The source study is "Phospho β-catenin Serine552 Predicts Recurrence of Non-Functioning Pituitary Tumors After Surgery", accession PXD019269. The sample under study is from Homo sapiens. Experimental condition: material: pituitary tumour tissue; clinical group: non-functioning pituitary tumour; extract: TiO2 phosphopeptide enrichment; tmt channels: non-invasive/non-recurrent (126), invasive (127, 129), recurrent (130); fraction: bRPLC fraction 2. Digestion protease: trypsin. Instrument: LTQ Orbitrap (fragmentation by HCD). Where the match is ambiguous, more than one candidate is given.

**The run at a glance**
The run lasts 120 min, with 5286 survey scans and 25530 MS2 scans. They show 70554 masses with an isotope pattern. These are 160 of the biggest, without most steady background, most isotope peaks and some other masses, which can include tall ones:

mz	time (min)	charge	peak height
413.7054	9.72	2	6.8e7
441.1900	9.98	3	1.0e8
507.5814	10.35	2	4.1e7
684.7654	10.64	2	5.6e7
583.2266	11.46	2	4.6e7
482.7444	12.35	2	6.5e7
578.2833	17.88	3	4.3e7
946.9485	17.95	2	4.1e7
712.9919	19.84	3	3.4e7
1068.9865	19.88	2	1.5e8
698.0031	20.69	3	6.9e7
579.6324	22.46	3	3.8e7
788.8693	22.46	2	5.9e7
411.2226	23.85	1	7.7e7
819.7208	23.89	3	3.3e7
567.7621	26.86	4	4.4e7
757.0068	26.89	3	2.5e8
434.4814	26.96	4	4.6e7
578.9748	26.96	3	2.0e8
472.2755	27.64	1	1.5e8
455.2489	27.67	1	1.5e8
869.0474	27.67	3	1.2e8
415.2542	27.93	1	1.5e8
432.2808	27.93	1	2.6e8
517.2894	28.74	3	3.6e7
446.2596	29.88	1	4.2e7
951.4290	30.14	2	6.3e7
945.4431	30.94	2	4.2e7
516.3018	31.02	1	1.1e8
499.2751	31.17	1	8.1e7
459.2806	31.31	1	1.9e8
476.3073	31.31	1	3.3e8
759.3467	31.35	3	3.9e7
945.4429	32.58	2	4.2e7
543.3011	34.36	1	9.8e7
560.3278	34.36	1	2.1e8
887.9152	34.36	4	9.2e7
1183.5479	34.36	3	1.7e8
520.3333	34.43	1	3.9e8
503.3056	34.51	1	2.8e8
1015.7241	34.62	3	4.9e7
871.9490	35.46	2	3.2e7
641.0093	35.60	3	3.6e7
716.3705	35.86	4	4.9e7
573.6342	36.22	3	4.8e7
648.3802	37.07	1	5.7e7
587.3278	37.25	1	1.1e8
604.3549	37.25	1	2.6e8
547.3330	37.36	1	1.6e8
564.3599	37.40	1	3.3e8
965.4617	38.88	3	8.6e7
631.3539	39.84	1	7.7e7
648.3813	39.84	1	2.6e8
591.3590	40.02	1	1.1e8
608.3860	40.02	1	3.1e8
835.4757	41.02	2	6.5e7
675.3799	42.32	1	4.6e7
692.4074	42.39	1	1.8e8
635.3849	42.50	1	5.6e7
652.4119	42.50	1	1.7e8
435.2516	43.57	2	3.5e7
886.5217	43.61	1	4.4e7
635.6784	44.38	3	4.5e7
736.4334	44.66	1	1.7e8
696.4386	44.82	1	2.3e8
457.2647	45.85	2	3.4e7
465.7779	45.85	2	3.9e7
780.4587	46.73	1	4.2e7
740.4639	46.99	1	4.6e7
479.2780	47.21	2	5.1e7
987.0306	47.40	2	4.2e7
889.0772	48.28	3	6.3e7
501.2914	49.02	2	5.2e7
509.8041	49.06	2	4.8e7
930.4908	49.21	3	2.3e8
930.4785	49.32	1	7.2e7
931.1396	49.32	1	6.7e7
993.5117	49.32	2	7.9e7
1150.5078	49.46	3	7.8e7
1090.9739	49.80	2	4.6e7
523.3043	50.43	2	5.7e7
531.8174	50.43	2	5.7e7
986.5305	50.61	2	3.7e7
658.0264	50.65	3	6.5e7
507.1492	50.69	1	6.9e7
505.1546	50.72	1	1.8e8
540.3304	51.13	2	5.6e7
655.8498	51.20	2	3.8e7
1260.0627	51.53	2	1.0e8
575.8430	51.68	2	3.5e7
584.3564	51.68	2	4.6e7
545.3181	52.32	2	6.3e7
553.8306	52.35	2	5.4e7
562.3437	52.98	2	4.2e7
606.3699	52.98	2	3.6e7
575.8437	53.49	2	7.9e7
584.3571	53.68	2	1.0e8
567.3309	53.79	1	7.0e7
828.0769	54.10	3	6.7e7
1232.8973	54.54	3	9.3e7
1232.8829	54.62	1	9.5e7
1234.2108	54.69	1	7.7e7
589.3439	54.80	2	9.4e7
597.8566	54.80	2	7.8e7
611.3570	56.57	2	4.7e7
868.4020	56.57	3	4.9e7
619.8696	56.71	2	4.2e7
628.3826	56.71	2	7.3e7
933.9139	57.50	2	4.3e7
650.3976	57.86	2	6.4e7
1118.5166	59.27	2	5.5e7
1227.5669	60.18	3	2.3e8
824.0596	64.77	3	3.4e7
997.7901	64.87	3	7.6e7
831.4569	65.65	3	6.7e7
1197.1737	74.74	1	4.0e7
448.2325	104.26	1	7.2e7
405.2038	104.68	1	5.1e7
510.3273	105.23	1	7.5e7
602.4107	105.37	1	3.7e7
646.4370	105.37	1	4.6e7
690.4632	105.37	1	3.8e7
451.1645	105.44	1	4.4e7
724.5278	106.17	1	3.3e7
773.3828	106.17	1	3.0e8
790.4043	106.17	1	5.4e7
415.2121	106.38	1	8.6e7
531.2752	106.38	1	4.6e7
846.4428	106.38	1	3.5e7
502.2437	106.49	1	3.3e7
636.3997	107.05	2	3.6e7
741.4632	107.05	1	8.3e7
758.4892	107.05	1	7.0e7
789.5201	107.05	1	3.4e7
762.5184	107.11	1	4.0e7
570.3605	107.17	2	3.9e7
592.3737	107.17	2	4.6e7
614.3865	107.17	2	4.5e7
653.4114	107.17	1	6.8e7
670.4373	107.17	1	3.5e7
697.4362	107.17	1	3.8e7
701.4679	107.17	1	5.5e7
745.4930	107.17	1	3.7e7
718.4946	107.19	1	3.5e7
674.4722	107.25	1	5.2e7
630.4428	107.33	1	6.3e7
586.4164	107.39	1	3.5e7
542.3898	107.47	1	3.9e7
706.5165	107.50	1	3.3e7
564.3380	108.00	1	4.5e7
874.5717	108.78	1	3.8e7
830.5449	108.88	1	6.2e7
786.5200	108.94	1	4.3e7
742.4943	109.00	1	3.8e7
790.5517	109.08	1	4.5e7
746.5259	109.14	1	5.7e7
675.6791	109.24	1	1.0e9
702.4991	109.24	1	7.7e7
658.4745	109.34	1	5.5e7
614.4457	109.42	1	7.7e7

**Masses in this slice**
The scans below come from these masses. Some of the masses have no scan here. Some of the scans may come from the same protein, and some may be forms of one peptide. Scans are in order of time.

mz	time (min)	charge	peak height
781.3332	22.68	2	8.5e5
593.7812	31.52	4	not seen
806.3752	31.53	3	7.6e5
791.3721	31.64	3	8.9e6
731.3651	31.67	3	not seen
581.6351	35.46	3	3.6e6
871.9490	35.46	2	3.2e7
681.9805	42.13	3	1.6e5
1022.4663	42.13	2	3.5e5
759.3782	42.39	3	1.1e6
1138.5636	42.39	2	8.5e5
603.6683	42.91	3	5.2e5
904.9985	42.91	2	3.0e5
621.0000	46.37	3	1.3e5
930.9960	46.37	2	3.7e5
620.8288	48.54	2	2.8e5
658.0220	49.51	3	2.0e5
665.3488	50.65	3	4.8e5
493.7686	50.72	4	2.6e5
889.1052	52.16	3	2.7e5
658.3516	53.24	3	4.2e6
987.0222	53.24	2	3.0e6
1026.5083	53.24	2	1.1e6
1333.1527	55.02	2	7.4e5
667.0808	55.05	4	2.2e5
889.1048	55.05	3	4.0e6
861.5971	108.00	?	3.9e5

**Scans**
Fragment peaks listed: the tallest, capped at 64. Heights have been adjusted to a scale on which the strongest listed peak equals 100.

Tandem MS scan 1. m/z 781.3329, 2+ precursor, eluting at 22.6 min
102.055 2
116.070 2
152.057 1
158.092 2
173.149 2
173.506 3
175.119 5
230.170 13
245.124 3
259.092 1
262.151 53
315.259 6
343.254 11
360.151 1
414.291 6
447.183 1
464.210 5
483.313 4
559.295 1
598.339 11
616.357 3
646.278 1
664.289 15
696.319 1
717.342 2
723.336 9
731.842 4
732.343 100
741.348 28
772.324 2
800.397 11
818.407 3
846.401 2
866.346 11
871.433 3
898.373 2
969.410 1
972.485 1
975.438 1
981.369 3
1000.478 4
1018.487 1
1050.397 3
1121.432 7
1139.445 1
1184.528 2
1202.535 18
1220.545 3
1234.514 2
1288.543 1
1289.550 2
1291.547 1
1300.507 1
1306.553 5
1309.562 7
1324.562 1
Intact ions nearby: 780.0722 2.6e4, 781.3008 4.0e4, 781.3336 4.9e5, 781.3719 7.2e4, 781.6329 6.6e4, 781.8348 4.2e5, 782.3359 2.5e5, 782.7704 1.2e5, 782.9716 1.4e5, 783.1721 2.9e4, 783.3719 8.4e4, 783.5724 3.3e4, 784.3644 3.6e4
Matched peaks: 175.119 -> y1 | 262.151 -> y2 | 464.210 -> y4 | 664.289 -> y6 | 866.346 -> y8 | 981.369 -> y9 | 343.254 -> b1 | 414.291 -> b2 | 696.319 -> b4 | 898.373 -> b6 | 969.410 -> b7 | 1300.507 -> b10 | 158.092 -> y1-NH3 | 245.124 -> y2-NH3 | 360.151 -> y3-NH3 | 447.183 -> y4-NH3 | 646.278 -> y6-H2O | 1050.397 -> y10-H3PO4 | 1121.432 -> y11-H3PO4 | 483.313 -> b3-H3PO4 | 598.339 -> b4-H3PO4 | 800.397 -> b6-H3PO4 | 871.433 -> b7-H3PO4 | 1000.478 -> b8-H3PO4 | 1202.535 -> b10-H3PO4 | 315.259 -> a1 | 732.343 -> precursor-H3PO4^2 | 772.324 -> precursor-H2O^2 | 102.055 -> E immonium | 230.170 -> whole tag
Peptide: [+229.1629]-LAS[+79.9663]DSDAESDSR (99%)
Protein: MAP kinase-activating death domain protein (MADD, Q8WXG6)

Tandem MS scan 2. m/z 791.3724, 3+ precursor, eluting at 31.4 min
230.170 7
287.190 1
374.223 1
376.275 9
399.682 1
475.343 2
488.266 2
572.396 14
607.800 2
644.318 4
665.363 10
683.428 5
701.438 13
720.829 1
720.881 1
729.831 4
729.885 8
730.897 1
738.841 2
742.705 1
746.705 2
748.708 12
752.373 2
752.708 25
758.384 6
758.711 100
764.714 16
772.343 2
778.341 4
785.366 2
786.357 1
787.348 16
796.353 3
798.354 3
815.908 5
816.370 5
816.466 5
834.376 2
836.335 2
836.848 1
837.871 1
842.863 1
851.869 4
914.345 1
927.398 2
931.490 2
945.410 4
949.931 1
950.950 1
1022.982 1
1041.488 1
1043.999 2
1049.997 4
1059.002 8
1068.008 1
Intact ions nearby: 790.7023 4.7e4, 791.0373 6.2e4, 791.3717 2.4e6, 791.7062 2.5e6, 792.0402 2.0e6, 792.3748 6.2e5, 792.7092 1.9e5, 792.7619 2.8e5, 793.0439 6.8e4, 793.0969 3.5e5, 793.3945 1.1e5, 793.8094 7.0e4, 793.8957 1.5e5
Matched peaks: 376.275 -> y1 | 475.343 -> y2 | 572.396 -> y3 | 701.438 -> y4 | 816.466 -> y5 | 931.490 -> y6 | 665.363 -> y9^2 | 729.885 -> y10^2 | 815.908 -> y12^2 | 287.190 -> b1 | 374.223 -> b2 | 488.266 -> b4 | 914.345 -> b8 | 836.335 -> b14^2 | 683.428 -> y4-H2O | 720.881 -> y10-H2O^2 | 950.950 -> y16-H3PO4^2 | 644.318 -> b6-H3PO4 | 816.370 -> b8-H3PO4 | 945.410 -> b9-H3PO4 | 607.800 -> b11-H3PO4^2 | 729.831 -> b13-H3PO4^2 | 787.348 -> b14-H3PO4^2 | 851.869 -> b15-H3PO4^2 | 949.931 -> b17-H3PO4^2 | 758.711 -> precursor-H3PO4^3 | 785.366 -> precursor-H2O^3 | 230.170 -> whole tag
Peptide: [+229.1629]-GSGGSS[+79.9663]GDELREDDEPVK[+229.1629] (55%) / [+229.1629]-GSGGS[+79.9663]SGDELREDDEPVK[+229.1629] (45%)
Protein: Hepatoma-derived growth factor-related protein 2 (HDGFL2, Q7Z4V5)

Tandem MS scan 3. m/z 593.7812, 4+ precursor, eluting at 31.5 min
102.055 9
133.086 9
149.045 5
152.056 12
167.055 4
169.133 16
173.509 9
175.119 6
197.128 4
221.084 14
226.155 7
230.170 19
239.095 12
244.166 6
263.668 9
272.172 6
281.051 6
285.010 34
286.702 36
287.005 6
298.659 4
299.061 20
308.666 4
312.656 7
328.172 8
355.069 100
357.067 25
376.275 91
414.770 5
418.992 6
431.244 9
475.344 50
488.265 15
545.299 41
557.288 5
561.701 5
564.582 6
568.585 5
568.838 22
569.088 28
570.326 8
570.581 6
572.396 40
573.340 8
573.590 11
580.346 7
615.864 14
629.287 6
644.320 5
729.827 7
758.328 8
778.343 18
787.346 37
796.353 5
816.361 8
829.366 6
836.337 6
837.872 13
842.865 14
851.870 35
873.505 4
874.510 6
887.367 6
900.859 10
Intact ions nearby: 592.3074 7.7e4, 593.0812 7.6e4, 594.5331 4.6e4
Matched peaks: 376.275 -> y1 | 475.344 -> y2 | 572.396 -> y3 | 286.702 -> y3^2 | 431.244 -> b3 | 488.265 -> b4 | 836.337 -> b14^2 | 900.859 -> b15^2 | 557.288 -> b5-H3PO4 | 644.320 -> b6-H3PO4 | 816.361 -> b8-H3PO4 | 787.346 -> b14-H3PO4^2 | 851.870 -> b15-H3PO4^2 | 102.055 -> E immonium | 230.170 -> whole tag
Peptide: [+229.1629]-GSGGS[+79.9663]SGDELREDDEPVK[+229.1629] (70%) / [+229.1629]-GSGGSS[+79.9663]GDELREDDEPVK[+229.1629] (30%)
Protein: Hepatoma-derived growth factor-related protein 2 (HDGFL2, Q7Z4V5)

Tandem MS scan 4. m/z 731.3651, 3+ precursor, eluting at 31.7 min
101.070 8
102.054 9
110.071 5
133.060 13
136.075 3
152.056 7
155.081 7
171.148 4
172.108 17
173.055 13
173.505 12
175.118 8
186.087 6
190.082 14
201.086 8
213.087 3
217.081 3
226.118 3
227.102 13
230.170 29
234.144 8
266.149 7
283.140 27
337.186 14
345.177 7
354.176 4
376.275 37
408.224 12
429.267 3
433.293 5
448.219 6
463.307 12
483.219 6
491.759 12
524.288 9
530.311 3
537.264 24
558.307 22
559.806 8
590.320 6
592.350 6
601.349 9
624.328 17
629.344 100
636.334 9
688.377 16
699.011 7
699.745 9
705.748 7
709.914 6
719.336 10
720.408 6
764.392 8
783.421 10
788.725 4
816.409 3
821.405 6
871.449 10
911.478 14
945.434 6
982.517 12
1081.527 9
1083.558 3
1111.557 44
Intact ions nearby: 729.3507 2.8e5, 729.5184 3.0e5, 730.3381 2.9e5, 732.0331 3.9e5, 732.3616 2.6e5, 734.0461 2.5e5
Matched peaks: 133.060 -> y1 | 190.082 -> y2 | 1081.527 -> y12 | 429.267 -> b2 | 558.307 -> b3 | 629.344 -> b4 | 783.421 -> b6 | 911.478 -> b7 | 982.517 -> b8 | 1111.557 -> b9 | 173.055 -> y2-NH3 | 530.311 -> a3 | 601.349 -> a4 | 1083.558 -> a9 | 186.087 -> internal-GAG | 226.118 -> internal-APG | 266.149 -> internal-PPA | 283.140 -> internal-PGQ | 337.186 -> internal-PPAA | 354.176 -> internal-APGQ | 408.224 -> internal-PPAAA | 483.219 -> internal-PGQAE | 537.264 -> internal-PPAAAE | 101.070 -> Q immonium | 102.054 -> E immonium | 230.170 -> whole tag
Peptide: [+229.1629]-AQEAPGQAEPPAAAEVQGAGN (90%)
Protein: Na(+)/H(+) exchange regulatory cofactor NHE-RF1 (NHERF1, O14745)

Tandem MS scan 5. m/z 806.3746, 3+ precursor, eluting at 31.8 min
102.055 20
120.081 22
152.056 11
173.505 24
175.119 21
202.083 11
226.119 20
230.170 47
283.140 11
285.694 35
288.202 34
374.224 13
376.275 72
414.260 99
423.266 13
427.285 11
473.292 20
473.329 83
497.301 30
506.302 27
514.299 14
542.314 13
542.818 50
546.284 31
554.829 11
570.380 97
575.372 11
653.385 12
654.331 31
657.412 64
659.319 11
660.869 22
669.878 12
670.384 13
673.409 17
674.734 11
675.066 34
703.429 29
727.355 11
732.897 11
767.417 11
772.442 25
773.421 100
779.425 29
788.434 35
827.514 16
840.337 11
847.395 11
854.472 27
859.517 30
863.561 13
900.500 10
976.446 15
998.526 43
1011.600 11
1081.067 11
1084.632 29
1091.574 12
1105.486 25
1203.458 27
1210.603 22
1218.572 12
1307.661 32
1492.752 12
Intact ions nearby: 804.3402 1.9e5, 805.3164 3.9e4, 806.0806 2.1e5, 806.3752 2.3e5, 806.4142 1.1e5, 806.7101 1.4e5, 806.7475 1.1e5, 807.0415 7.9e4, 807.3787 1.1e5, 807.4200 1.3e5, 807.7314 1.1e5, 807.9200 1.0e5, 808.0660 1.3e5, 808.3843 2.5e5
Matched peaks: 376.275 -> y1 | 473.329 -> y2 | 570.380 -> y3 | 285.694 -> y3^2 | 657.412 -> y4 | 772.442 -> y5 | 900.500 -> y6 | 1203.458 -> b9 | 659.319 -> b5-H3PO4 | 840.337 -> b6-H2O | 847.395 -> b7-H3PO4 | 976.446 -> b8-H3PO4 | 1105.486 -> b9-H3PO4 | 1218.572 -> b10-H3PO4 | 102.055 -> E immonium | 230.170 -> whole tag
Peptide: [+229.1629]-SASS[+79.9663]DTSEELNSQDSPPK[+229.1629] (50%) / [+229.1629]-SAS[+79.9663]SDTSEELNSQDSPPK[+229.1629] (35%) / [+229.1629]-S[+79.9663]ASSDTSEELNSQDSPPK[+229.1629] (10%)
Protein: Na(+)/H(+) exchange regulatory cofactor NHE-RF1 (NHERF1, O14745)

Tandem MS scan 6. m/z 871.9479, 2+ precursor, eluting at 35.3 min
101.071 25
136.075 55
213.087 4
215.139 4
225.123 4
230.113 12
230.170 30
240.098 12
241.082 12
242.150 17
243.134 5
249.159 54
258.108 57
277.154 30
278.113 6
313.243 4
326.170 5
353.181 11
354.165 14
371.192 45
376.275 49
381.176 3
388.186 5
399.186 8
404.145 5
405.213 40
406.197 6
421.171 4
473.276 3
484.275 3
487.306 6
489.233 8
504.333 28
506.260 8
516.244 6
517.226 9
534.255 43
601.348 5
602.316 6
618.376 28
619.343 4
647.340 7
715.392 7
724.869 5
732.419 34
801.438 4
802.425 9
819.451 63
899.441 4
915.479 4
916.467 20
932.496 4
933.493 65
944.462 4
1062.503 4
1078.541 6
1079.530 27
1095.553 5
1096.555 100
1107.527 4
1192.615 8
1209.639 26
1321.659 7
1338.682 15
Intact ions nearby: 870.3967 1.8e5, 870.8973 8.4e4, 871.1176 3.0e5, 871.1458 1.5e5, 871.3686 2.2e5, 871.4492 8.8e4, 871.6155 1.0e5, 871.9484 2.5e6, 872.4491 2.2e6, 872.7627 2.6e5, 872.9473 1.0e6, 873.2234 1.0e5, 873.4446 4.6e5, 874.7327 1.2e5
Matched peaks: 376.275 -> y1 | 504.333 -> y2 | 618.376 -> y3 | 732.419 -> y4 | 819.451 -> y5 | 933.493 -> y6 | 1096.555 -> y7 | 1209.639 -> y8 | 1338.682 -> y9 | 277.154 -> b2 | 405.213 -> b3 | 534.255 -> b4 | 647.340 -> b5 | 487.306 -> y2-NH3 | 601.348 -> y3-NH3 | 715.392 -> y4-NH3 | 801.438 -> y5-H2O | 802.425 -> y5-NH3 | 915.479 -> y6-H2O | 916.467 -> y6-NH3 | 1078.541 -> y7-H2O | 1079.530 -> y7-NH3 | 1192.615 -> y8-NH3 | 1321.659 -> y9-NH3 | 724.869 -> y10-H2O^2 | 388.186 -> b3-NH3 | 516.244 -> b4-H2O | 517.226 -> b4-NH3 | 249.159 -> a2 | 506.260 -> a4 | 619.343 -> a5 | 215.139 -> internal-EI-CO | 225.123 -> internal-EI-H2O | 230.113 -> internal-QE-CO | 240.098 -> internal-QE-H2O | 242.150 -> internal-LQ | 243.134 -> internal-EI | 258.108 -> internal-QE | 278.113 -> internal-YN | 353.181 -> internal-LQE-H2O | 371.192 -> internal-LQE | 406.197 -> internal-EIY | 484.275 -> internal-LQEI | 101.071 -> Q immonium | 136.075 -> Y immonium | 230.170 -> whole tag
Peptide: YLQEIYNSNNQK[+229.1629] (99%)
Protein: Fibrinogen gamma chain (FGG, P02679)

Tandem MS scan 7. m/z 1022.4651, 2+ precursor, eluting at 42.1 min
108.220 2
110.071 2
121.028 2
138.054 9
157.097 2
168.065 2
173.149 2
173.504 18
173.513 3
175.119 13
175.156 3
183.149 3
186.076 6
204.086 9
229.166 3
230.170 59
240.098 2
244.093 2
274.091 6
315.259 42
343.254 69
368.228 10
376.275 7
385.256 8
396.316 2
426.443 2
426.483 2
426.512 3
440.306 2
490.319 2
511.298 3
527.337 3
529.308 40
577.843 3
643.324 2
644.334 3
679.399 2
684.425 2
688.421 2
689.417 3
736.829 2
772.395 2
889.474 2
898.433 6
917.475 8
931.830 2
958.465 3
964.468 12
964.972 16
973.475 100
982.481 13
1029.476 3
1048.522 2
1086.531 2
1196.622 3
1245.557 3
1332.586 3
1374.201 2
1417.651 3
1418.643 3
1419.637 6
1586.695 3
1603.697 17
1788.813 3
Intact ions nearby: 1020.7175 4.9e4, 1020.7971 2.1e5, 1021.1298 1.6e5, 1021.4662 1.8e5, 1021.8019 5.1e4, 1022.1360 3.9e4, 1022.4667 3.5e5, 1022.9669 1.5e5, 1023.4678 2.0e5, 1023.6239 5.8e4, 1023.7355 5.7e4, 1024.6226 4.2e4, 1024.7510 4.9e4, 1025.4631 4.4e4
Matched peaks: 175.119 -> y1 | 385.256 -> y3 | 529.308 -> y5 | 644.334 -> y6 | 772.395 -> y7 | 343.254 -> b1 | 440.306 -> b2 | 527.337 -> b3 | 917.475 -> b7 | 1048.522 -> b8 | 368.228 -> y3-NH3 | 511.298 -> y5-H2O | 898.433 -> y9-H3PO4 | 1029.476 -> y10-H3PO4 | 1245.557 -> y12-H3PO4 | 1332.586 -> y13-H3PO4 | 1603.697 -> y16-H3PO4 | 1417.651 -> b12-H3PO4 | 315.259 -> a1 | 973.475 -> precursor-H3PO4^2 | 244.093 -> internal-QD | 230.170 -> whole tag | 1418.643 -> b12-H3PO4 iso1
Peptide: [+229.1629]-LPSSSSEMGS[+79.9663]QDGSPLR (99%)
Protein: Glutathione hydrolase 7 (GGT7, Q9UJ14)

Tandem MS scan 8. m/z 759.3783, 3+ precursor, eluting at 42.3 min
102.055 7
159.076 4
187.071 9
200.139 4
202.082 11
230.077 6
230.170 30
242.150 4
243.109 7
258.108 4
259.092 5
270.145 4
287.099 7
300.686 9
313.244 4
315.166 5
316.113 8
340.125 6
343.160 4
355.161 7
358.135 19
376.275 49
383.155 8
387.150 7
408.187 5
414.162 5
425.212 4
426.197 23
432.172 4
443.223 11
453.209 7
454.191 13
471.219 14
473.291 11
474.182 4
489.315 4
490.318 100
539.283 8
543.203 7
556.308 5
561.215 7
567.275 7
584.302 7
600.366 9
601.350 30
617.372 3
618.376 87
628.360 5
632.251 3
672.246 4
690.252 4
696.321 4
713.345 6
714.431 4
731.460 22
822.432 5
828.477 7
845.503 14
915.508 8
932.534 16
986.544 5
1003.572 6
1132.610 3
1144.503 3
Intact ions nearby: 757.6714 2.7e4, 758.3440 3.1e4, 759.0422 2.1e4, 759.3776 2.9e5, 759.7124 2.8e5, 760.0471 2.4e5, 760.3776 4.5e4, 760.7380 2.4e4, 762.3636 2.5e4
Matched peaks: 376.275 -> y1 | 490.318 -> y2 | 618.376 -> y3 | 731.460 -> y4 | 845.503 -> y5 | 932.534 -> y6 | 1003.572 -> y7 | 1132.610 -> y8 | 243.109 -> b3 | 358.135 -> b4 | 471.219 -> b5 | 584.302 -> b6 | 713.345 -> b7 | 1144.503 -> b12 | 473.291 -> y2-NH3 | 600.366 -> y3-H2O | 601.350 -> y3-NH3 | 714.431 -> y4-NH3 | 828.477 -> y5-NH3 | 915.508 -> y6-NH3 | 986.544 -> y7-NH3 | 340.125 -> b4-H2O | 453.209 -> b5-H2O | 454.191 -> b5-NH3 | 567.275 -> b6-NH3 | 696.321 -> b7-NH3 | 443.223 -> a5 | 556.308 -> a6 | 159.076 -> internal-SA | 187.071 -> internal-GE | 202.082 -> internal-SN | 230.077 -> internal-ND | 242.150 -> internal-LQ | 258.108 -> internal-AGE | 259.092 -> internal-EE | 287.099 -> internal-GND | 315.166 -> internal-SNL | 316.113 -> internal-GEE | 343.160 -> internal-NDL | 387.150 -> internal-AGEE | 102.055 -> E immonium | 230.170 -> whole tag
Peptide: AGNDLIESSAGEEASNLQNK[+229.1629] (99%)
Protein: Dystonin (DST, Q03001)

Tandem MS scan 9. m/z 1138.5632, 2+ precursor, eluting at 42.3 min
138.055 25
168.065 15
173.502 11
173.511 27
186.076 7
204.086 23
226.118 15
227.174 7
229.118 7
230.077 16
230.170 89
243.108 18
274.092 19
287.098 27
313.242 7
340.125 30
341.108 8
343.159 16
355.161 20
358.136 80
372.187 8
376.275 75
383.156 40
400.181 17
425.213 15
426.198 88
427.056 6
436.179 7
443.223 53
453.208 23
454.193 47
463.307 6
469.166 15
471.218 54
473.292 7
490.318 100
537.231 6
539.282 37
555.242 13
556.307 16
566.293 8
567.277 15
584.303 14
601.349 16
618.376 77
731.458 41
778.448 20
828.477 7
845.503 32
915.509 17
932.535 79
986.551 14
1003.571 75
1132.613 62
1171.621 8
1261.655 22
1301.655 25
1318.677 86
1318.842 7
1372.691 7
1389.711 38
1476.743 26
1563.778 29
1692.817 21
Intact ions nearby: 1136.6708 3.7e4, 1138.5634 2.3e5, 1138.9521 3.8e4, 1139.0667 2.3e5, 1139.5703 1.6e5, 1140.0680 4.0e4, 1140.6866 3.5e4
Same neutral mass as scan 8, at another charge and at about the same time. Recurring here: that scan's y1, y2, y3, y4, y5, y6, y7 and y8.
Matched peaks: 376.275 -> y1 | 490.318 -> y2 | 618.376 -> y3 | 731.458 -> y4 | 845.503 -> y5 | 932.535 -> y6 | 1003.571 -> y7 | 1132.613 -> y8 | 1261.655 -> y9 | 1318.677 -> y10 | 1389.711 -> y11 | 1476.743 -> y12 | 1563.778 -> y13 | 1692.817 -> y14 | 243.108 -> b3 | 358.136 -> b4 | 471.218 -> b5 | 584.303 -> b6 | 473.292 -> y2-NH3 | 601.349 -> y3-NH3 | 828.477 -> y5-NH3 | 915.509 -> y6-NH3 | 986.551 -> y7-NH3 | 1301.655 -> y10-NH3 | 1372.691 -> y11-NH3 | 340.125 -> b4-H2O | 341.108 -> b4-NH3 | 453.208 -> b5-H2O | 454.193 -> b5-NH3 | 566.293 -> b6-H2O | 567.277 -> b6-NH3 | 443.223 -> a5 | 556.307 -> a6 | 227.174 -> internal-LI | 229.118 -> internal-DL | 230.077 -> internal-ND | 287.098 -> internal-GND | 343.159 -> internal-NDL | 400.181 -> internal-GNDL | 230.170 -> whole tag
Peptide: AGNDLIESSAGEEASNLQNK[+229.1629] (99%)
Protein: Dystonin (DST, Q03001)

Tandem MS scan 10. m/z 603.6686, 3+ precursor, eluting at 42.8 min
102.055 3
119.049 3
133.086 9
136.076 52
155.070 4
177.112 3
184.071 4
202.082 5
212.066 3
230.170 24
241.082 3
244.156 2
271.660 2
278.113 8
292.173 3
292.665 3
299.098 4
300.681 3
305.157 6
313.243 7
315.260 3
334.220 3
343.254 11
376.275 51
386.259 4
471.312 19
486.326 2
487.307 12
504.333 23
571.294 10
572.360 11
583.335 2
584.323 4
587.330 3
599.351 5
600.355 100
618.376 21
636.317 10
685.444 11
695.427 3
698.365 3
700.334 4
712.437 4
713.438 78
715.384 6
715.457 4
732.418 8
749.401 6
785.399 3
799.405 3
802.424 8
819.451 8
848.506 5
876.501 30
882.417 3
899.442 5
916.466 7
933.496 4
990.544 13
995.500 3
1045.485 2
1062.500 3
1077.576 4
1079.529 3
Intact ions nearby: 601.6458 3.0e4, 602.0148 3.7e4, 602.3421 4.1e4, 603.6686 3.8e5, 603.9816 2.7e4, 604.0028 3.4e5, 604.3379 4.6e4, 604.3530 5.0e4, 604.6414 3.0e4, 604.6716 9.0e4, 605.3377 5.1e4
Against scan 6, the neutral mass is about 66.10 Da heavier. Shared peaks include scan 6's y1, y2, y3, y4, y5 and y6. Moved by the same mass: scan 6's b2 to 343.254 (b1 here), b3 to 471.312 (b2 here), b4 to 600.355 (b3 here), b5 to 713.438 (b4 here).
Matched peaks: 376.275 -> y1 | 504.333 -> y2 | 618.376 -> y3 | 732.418 -> y4 | 819.451 -> y5 | 933.496 -> y6 | 343.254 -> b1 | 471.312 -> b2 | 600.355 -> b3 | 713.438 -> b4 | 876.501 -> b5 | 990.544 -> b6 | 1077.576 -> b7 | 486.326 -> y2-H2O | 487.307 -> y2-NH3 | 244.156 -> y2-NH3^2 | 802.424 -> y5-NH3 | 916.466 -> y6-NH3 | 1079.529 -> y7-NH3 | 695.427 -> b4-H2O | 315.260 -> a1 | 572.360 -> a3 | 685.444 -> a4 | 848.506 -> a5 | 184.071 -> internal-NS-H2O | 202.082 -> internal-NS | 278.113 -> internal-YN | 102.055 -> E immonium | 136.076 -> Y immonium | 230.170 -> whole tag
Peptide: [+229.1629]-LQEIYNSNNQK[+229.1629] (99%)
Protein: Fibrinogen gamma chain (FGG, P02679)

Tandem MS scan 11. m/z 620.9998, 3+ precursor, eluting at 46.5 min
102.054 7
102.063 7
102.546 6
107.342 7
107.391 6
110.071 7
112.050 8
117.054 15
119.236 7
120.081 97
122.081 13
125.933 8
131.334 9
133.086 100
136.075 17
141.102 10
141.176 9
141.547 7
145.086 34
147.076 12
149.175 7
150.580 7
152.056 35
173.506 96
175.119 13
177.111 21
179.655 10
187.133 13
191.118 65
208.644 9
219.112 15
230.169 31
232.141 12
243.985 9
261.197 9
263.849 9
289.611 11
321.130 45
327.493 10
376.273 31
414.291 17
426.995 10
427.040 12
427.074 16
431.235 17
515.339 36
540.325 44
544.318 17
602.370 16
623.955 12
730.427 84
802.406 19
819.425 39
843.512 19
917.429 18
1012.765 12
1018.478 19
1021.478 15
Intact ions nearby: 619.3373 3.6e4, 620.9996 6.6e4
Matched peaks: 175.119 -> y1 | 232.141 -> y2 | 431.235 -> y4 | 544.318 -> y5 | 802.406 -> y7 | 917.429 -> y8 | 1018.478 -> y9 | 414.291 -> b2 | 515.339 -> b3 | 602.370 -> b4 | 730.427 -> b5 | 843.512 -> b6 | 102.054 -> E immonium | 230.169 -> whole tag
Peptide: [+229.1629]-ALTSQLTDEELAQGR (99%)
Protein: NAD-dependent malic enzyme, mitochondrial (ME2, P23368)

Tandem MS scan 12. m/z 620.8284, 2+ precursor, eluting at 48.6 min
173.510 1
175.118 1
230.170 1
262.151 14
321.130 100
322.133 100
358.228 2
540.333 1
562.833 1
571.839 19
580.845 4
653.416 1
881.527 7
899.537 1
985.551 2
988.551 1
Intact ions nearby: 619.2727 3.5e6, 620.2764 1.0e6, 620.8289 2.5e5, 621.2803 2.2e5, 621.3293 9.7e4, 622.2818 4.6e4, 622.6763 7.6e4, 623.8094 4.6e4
Matched peaks: 175.118 -> y1 | 262.151 -> y2 | 358.228 -> b1 | 540.333 -> b3-H3PO4 | 653.416 -> b4-H3PO4 | 881.527 -> b6-H3PO4 | 571.839 -> precursor-H3PO4^2 | 230.170 -> whole tag
Peptide: [+229.1629]-QLS[+79.9663]LLDSR (95%)
Protein: Dystonin (DST, Q03001)

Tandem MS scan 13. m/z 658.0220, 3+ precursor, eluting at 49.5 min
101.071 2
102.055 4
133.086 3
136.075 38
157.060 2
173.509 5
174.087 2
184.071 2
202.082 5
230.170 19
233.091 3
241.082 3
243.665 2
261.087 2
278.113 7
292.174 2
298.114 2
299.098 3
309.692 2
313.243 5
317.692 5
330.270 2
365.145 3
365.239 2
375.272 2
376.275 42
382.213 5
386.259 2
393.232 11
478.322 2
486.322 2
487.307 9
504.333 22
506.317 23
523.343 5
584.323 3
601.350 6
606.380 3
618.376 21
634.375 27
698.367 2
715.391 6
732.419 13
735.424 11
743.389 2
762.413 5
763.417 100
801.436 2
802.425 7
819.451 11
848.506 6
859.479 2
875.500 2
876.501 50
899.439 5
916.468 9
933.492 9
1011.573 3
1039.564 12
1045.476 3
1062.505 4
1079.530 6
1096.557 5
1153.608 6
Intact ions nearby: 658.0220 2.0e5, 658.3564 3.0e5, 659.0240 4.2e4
Compared with scan 6, the neutral mass is about 229.16 Da heavier. Recurring here: scan 6's y1, y2, y3, y4, y5, y6 and y7. Moved by the same mass: scan 6's b2 to 506.317, b3 to 634.375, b4 to 763.417, b5 to 876.501.
Matched peaks: 376.275 -> y1 | 504.333 -> y2 | 618.376 -> y3 | 309.692 -> y3^2 | 732.419 -> y4 | 819.451 -> y5 | 933.492 -> y6 | 1096.557 -> y7 | 393.232 -> b1 | 506.317 -> b2 | 634.375 -> b3 | 763.417 -> b4 | 876.501 -> b5 | 1039.564 -> b6 | 1153.608 -> b7 | 486.322 -> y2-H2O | 487.307 -> y2-NH3 | 601.350 -> y3-NH3 | 715.391 -> y4-NH3 | 801.436 -> y5-H2O | 802.425 -> y5-NH3 | 916.468 -> y6-NH3 | 1079.530 -> y7-NH3 | 859.479 -> b5-NH3 | 365.239 -> a1 | 478.322 -> a2 | 606.380 -> a3 | 735.424 -> a4 | 848.506 -> a5 | 1011.573 -> a6 | 174.087 -> internal-NS-CO | 184.071 -> internal-NS-H2O | 202.082 -> internal-NS | 278.113 -> internal-YN | 365.145 -> internal-YNS | 101.071 -> Q immonium | 102.055 -> E immonium | 136.075 -> Y immonium | 230.170 -> whole tag
Peptide: [+229.1629]-YLQEIYNSNNQK[+229.1629] (99%)
Protein: Fibrinogen gamma chain (FGG, P02679)

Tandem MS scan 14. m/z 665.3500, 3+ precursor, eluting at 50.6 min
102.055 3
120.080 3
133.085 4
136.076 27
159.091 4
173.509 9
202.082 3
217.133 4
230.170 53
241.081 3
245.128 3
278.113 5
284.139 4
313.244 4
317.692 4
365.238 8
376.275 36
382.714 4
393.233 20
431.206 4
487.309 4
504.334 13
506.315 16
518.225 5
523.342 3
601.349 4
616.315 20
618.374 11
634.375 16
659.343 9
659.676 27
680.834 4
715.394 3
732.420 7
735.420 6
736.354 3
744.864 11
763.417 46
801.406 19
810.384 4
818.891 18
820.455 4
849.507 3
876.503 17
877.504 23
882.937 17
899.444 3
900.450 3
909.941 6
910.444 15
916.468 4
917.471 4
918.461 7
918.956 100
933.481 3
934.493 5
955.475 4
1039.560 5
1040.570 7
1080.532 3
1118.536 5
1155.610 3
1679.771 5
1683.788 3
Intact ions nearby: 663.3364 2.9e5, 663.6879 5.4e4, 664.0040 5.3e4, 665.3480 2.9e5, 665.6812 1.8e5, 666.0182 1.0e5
Matched peaks: -
Peptide: unidentified

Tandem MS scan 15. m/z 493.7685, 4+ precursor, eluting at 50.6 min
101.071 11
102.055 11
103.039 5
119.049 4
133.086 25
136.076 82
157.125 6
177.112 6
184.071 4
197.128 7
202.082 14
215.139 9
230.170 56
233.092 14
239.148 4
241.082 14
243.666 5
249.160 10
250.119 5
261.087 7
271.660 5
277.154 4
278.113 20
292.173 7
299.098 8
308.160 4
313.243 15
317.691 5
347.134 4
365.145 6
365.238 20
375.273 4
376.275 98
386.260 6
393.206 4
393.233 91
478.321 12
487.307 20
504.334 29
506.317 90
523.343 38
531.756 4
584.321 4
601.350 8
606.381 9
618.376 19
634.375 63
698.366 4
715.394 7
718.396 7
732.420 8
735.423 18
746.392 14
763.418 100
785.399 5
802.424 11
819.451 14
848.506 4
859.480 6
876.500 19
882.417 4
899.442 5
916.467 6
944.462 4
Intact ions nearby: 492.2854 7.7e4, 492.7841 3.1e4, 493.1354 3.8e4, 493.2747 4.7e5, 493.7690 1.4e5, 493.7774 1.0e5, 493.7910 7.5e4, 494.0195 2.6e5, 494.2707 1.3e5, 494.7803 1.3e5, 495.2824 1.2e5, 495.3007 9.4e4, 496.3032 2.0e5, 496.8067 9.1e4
The same neutral mass as scan 13, in a different charge state. Recurring here: that scan's b3, b4, b5, y1, y2, y3, y4 and y5.
Matched peaks: 376.275 -> y1 | 504.334 -> y2 | 618.376 -> y3 | 732.420 -> y4 | 819.451 -> y5 | 393.233 -> b1 | 506.317 -> b2 | 634.375 -> b3 | 763.418 -> b4 | 876.500 -> b5 | 487.307 -> y2-NH3 | 601.350 -> y3-NH3 | 715.394 -> y4-NH3 | 802.424 -> y5-NH3 | 916.467 -> y6-NH3 | 746.392 -> b4-NH3 | 859.480 -> b5-NH3 | 365.238 -> a1 | 478.321 -> a2 | 606.381 -> a3 | 735.423 -> a4 | 848.506 -> a5 | 184.071 -> internal-NS-H2O | 202.082 -> internal-NS | 249.160 -> internal-IY-CO | 250.119 -> internal-YN-CO | 277.154 -> internal-IY | 278.113 -> internal-YN | 347.134 -> internal-YNS-H2O | 365.145 -> internal-YNS | 101.071 -> Q immonium | 102.055 -> E immonium | 136.076 -> Y immonium | 230.170 -> whole tag
Peptide: [+229.1629]-YLQEIYNSNNQK[+229.1629] (99%)
Protein: Fibrinogen gamma chain (FGG, P02679)

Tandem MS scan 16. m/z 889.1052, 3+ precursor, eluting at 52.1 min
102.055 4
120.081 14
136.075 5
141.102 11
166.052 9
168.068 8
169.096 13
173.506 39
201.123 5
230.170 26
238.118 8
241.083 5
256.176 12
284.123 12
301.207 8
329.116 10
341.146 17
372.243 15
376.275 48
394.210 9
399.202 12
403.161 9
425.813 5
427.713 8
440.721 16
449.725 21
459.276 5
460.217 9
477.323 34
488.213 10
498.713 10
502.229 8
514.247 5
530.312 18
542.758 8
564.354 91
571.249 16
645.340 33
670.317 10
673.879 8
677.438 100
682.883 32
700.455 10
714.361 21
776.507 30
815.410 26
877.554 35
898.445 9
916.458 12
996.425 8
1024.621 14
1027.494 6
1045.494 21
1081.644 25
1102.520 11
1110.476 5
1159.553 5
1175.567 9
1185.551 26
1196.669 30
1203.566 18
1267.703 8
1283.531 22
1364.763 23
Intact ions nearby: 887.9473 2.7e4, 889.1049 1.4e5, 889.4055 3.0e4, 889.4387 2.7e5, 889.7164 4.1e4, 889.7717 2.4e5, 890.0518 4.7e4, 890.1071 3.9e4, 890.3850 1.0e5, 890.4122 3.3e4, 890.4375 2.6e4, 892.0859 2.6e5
Matched peaks: 376.275 -> y1 | 477.323 -> y2 | 564.354 -> y3 | 677.438 -> y4 | 776.507 -> y5 | 877.554 -> y6 | 1024.621 -> y7 | 1081.644 -> y8 | 1196.669 -> y9 | 1267.703 -> y10 | 1364.763 -> y11 | 682.883 -> y11^2 | 301.207 -> b1 | 372.243 -> b2 | 459.276 -> b3 | 530.312 -> b4 | 645.340 -> b5 | 673.879 -> y11-H2O^2 | 714.361 -> b6-H3PO4 | 815.410 -> b7-H3PO4 | 916.458 -> b8-H3PO4 | 996.425 -> b8-H2O | 1045.494 -> b9-H3PO4 | 1102.520 -> b10-H3PO4 | 1203.566 -> b11-H3PO4 | 1283.531 -> b11-H2O | 141.102 -> internal-PA-CO | 169.096 -> internal-PA | 201.123 -> internal-TV | 284.123 -> internal-PAD | 341.146 -> internal-PADG | 488.213 -> internal-PADGF | 102.055 -> E immonium | 120.081 -> F immonium | 230.170 -> whole tag
Peptide: [+229.1629]-AASADS[+79.9663]TTEGTPADGFTVLSTK[+229.1629] (85%) / [+229.1629]-AASADST[+79.9663]TEGTPADGFTVLSTK[+229.1629] (5%)
Protein: Core histone macro-H2A.1 (MACROH2A1, O75367)

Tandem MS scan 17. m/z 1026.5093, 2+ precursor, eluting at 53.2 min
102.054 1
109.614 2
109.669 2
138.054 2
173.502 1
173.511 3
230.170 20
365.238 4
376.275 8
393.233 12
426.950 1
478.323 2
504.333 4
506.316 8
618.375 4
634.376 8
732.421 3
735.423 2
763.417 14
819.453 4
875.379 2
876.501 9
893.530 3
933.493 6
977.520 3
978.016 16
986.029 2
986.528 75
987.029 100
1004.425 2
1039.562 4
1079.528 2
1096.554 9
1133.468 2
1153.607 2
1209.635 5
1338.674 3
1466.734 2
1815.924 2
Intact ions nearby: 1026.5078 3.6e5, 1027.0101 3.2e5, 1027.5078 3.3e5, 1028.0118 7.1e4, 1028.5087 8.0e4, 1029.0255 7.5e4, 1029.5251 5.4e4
Relative to scan 15, the neutral mass is about 79.96 Da heavier. The peaks in common include scan 15's b2, b3, b4, b5, y1, y2, y3 and y4.
Matched peaks: 376.275 -> y1 | 504.333 -> y2 | 618.375 -> y3 | 732.421 -> y4 | 393.233 -> b1 | 506.316 -> b2 | 634.376 -> b3 | 763.417 -> b4 | 876.501 -> b5 | 1039.562 -> b6 | 1153.607 -> b7 | 365.238 -> a1 | 478.323 -> a2 | 735.423 -> a4 | 977.520 -> precursor-H3PO4^2 | 102.054 -> E immonium | 230.170 -> whole tag
Peptide: [+229.1629]-YLQEIYNS[+79.9663]NNQK[+229.1629] (50%) / [+229.1629]-YLQEIY[+79.9663]NSNNQK[+229.1629] (45%)
Protein: Fibrinogen gamma chain (FGG, P02679)

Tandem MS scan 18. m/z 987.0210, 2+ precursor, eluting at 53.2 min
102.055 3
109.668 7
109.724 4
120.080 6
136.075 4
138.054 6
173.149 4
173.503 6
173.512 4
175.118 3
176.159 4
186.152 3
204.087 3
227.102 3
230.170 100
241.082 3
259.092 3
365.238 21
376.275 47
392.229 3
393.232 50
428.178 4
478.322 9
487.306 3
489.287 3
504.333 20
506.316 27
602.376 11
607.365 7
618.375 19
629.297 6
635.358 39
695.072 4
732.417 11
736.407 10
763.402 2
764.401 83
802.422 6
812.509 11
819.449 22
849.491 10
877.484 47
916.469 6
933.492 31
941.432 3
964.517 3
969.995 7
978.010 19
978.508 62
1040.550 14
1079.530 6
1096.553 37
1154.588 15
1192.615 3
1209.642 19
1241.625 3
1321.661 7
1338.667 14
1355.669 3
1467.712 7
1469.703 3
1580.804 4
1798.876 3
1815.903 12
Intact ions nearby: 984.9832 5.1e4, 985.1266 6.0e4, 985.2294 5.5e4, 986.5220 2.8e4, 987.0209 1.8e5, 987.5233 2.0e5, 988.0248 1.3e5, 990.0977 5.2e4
Relative to scan 15, this peptide measures about 0.98 Da heavier. The peaks in common include that scan's b1, b2, y1, y2, y3, y4 and y5. Moved by the same mass: scan 15's b3 to 635.358, b4 to 764.401, b5 to 877.484.
Matched peaks: 376.275 -> y1 | 504.333 -> y2 | 618.375 -> y3 | 732.417 -> y4 | 819.449 -> y5 | 933.492 -> y6 | 1096.553 -> y7 | 1209.642 -> y8 | 1467.712 -> y10 | 1580.804 -> y11 | 393.232 -> b1 | 506.316 -> b2 | 635.358 -> b3 | 764.401 -> b4 | 877.484 -> b5 | 1040.550 -> b6 | 1154.588 -> b7 | 1241.625 -> b8 | 1355.669 -> b9 | 1469.703 -> b10 | 487.306 -> y2-NH3 | 802.422 -> y5-NH3 | 916.469 -> y6-NH3 | 1079.530 -> y7-NH3 | 1192.615 -> y8-NH3 | 1321.661 -> y9-NH3 | 365.238 -> a1 | 478.322 -> a2 | 607.365 -> a3 | 736.407 -> a4 | 849.491 -> a5 | 978.010 -> precursor-H2O^2 | 978.508 -> precursor-NH3^2 | 241.082 -> internal-Q[+0.9840]E-H2O | 259.092 -> internal-Q[+0.9840]E | 102.055 -> E immonium | 136.075 -> Y immonium | 230.170 -> whole tag
Peptide: [+229.1629]-YLQ[+0.9840]EIYNSNNQK[+229.1629] (99%)
Protein: Fibrinogen gamma chain (FGG, P02679)

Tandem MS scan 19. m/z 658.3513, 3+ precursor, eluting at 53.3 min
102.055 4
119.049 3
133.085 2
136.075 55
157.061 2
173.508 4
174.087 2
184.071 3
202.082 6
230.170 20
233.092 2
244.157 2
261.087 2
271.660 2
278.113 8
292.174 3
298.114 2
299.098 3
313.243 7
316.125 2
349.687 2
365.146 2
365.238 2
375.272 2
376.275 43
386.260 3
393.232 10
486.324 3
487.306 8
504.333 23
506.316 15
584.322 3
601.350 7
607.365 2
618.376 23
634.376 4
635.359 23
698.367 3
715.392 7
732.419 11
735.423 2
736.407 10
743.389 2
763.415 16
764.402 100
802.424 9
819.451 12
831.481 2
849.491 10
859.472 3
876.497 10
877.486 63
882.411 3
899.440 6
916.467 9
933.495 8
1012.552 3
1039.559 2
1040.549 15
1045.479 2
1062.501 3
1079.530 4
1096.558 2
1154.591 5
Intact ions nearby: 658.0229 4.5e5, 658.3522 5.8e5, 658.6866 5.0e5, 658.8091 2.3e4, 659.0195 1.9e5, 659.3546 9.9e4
Same neutral mass as scan 18, at another charge and at about the same time. The peaks in common include that scan's b7, y1, y2, y3, y4, y5, y6 and y7.
Matched peaks: 376.275 -> y1 | 504.333 -> y2 | 618.376 -> y3 | 732.419 -> y4 | 819.451 -> y5 | 933.495 -> y6 | 1096.558 -> y7 | 393.232 -> b1 | 506.316 -> b2 | 635.359 -> b3 | 764.402 -> b4 | 877.486 -> b5 | 1040.549 -> b6 | 1154.591 -> b7 | 486.324 -> y2-H2O | 487.306 -> y2-NH3 | 244.157 -> y2-NH3^2 | 601.350 -> y3-NH3 | 715.392 -> y4-NH3 | 802.424 -> y5-NH3 | 916.467 -> y6-NH3 | 1079.530 -> y7-NH3 | 859.472 -> b5-H2O | 365.238 -> a1 | 607.365 -> a3 | 736.407 -> a4 | 849.491 -> a5 | 1012.552 -> a6 | 174.087 -> internal-NS-CO | 184.071 -> internal-NS-H2O | 202.082 -> internal-NS | 278.113 -> internal-YN | 298.114 -> internal-NSN-H2O | 316.125 -> internal-NSN | 365.146 -> internal-YNS | 102.055 -> E immonium | 136.075 -> Y immonium | 230.170 -> whole tag
Peptide: [+229.1629]-YLQ[+0.9840]EIYNSNNQK[+229.1629] (98%)
Protein: Fibrinogen gamma chain (FGG, P02679)

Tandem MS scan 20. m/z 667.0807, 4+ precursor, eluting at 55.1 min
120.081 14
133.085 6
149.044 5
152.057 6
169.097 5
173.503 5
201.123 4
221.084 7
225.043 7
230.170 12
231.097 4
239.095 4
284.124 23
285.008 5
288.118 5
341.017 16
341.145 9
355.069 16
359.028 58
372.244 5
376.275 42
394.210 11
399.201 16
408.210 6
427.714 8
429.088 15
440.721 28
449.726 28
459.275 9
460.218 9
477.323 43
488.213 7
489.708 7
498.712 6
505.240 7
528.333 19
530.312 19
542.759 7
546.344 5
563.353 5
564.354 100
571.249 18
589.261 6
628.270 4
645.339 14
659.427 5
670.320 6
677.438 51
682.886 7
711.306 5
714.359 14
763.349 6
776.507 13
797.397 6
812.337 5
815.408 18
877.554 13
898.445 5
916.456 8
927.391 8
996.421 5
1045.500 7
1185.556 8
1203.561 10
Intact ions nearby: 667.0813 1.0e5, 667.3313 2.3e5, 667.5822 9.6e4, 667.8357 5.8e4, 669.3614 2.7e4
The same neutral mass as scan 16, in a different charge state, but 3 min later. Recurring here: scan 16's b5, y1, y2, y3, y4, y5, y6 and y11^2.
Matched peaks: 376.275 -> y1 | 477.323 -> y2 | 564.354 -> y3 | 677.438 -> y4 | 776.507 -> y5 | 877.554 -> y6 | 682.886 -> y11^2 | 372.244 -> b2 | 459.275 -> b3 | 530.312 -> b4 | 645.339 -> b5 | 812.337 -> b6 | 546.344 -> y3-H2O | 659.427 -> y4-H2O | 714.359 -> b6-H3PO4 | 815.408 -> b7-H3PO4 | 916.456 -> b8-H3PO4 | 996.421 -> b8-H2O | 1045.500 -> b9-H3PO4 | 1203.561 -> b11-H3PO4 | 169.097 -> internal-PA | 201.123 -> internal-TV | 231.097 -> internal-TE | 284.124 -> internal-PAD | 288.118 -> internal-TEG | 341.145 -> internal-PADG | 488.213 -> internal-PADGF | 589.261 -> internal-PADGFT | 120.081 -> F immonium | 230.170 -> whole tag
Peptide: [+229.1629]-AASADS[+79.9663]TTEGTPADGFTVLSTK[+229.1629] (95%)
Protein: Core histone macro-H2A.1 (MACROH2A1, O75367)

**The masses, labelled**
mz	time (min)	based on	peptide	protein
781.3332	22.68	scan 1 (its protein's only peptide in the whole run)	[+229.1629]-LAS[+79.9663]DSDAESDSR	MADD (rests on one peptide)
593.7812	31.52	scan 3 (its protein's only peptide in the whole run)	[+229.1629]-GSGGS[+79.9663]SGDELREDDEPVK[+229.1629] (site uncertain)	HDGFL2 (rests on one peptide)
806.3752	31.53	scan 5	[+229.1629]-SASS[+79.9663]DTSEELNSQDSPPK[+229.1629] (site uncertain)	NHERF1
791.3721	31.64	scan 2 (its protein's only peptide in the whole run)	[+229.1629]-GSGGSS[+79.9663]GDELREDDEPVK[+229.1629] (site uncertain)	HDGFL2 (rests on one peptide)
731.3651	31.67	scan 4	[+229.1629]-AQEAPGQAEPPAAAEVQGAGN	NHERF1
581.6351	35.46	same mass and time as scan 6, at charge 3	YLQEIYNSNNQK[+229.1629]	FGG
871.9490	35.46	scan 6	YLQEIYNSNNQK[+229.1629]	FGG
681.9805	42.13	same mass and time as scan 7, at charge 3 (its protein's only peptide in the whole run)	[+229.1629]-LPSSSSEMGS[+79.9663]QDGSPLR	GGT7 (rests on one peptide)
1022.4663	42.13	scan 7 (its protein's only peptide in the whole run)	[+229.1629]-LPSSSSEMGS[+79.9663]QDGSPLR	GGT7 (rests on one peptide)
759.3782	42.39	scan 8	AGNDLIESSAGEEASNLQNK[+229.1629]	DST
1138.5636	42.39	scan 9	AGNDLIESSAGEEASNLQNK[+229.1629]	DST
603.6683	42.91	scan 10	[+229.1629]-LQEIYNSNNQK[+229.1629]	FGG
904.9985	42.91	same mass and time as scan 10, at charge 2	[+229.1629]-LQEIYNSNNQK[+229.1629]	FGG
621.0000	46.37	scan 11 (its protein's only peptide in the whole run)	[+229.1629]-ALTSQLTDEELAQGR	ME2 (rests on one peptide)
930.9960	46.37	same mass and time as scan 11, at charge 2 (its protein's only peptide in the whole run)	[+229.1629]-ALTSQLTDEELAQGR	ME2 (rests on one peptide)
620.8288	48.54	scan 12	[+229.1629]-QLS[+79.9663]LLDSR	DST
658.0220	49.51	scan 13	[+229.1629]-YLQEIYNSNNQK[+229.1629]	FGG
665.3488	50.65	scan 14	no label	-
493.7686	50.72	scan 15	[+229.1629]-YLQEIYNSNNQK[+229.1629]	FGG
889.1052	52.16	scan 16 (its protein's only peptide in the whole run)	[+229.1629]-AASADS[+79.9663]TTEGTPADGFTVLSTK[+229.1629] (site uncertain)	MACROH2A1 (rests on one peptide)
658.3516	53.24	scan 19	[+229.1629]-YLQ[+0.9840]EIYNSNNQK[+229.1629]	FGG
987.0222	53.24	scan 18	[+229.1629]-YLQ[+0.9840]EIYNSNNQK[+229.1629]	FGG
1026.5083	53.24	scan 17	[+229.1629]-YLQEIYNS[+79.9663]NNQK[+229.1629] (site uncertain)	FGG
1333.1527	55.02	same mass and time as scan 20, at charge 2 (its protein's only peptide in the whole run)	[+229.1629]-AASADS[+79.9663]TTEGTPADGFTVLSTK[+229.1629]	MACROH2A1 (rests on one peptide)
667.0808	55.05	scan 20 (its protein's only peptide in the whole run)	[+229.1629]-AASADS[+79.9663]TTEGTPADGFTVLSTK[+229.1629]	MACROH2A1 (rests on one peptide)
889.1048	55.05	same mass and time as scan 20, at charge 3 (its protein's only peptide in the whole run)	[+229.1629]-AASADS[+79.9663]TTEGTPADGFTVLSTK[+229.1629]	MACROH2A1 (rests on one peptide)
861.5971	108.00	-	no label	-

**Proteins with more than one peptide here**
- Scans 4 and 5: 2 peptides of Na(+)/H(+) exchange regulatory cofactor NHE-RF1 (NHERF1, O14745). These scans cover residues 113-133 and 288-305 of its 358 residues.
- Scans 6, 10, 13, 15, 17, 18 and 19: 2 peptides of Fibrinogen gamma chain (FGG, P02679). These scans cover residues 135-146 of its 453 residues.
- Scans 8, 9 and 12: 2 peptides of Dystonin (DST, Q03001). These scans cover residues 5474-5481 and 6440-6459 of its 7570 residues.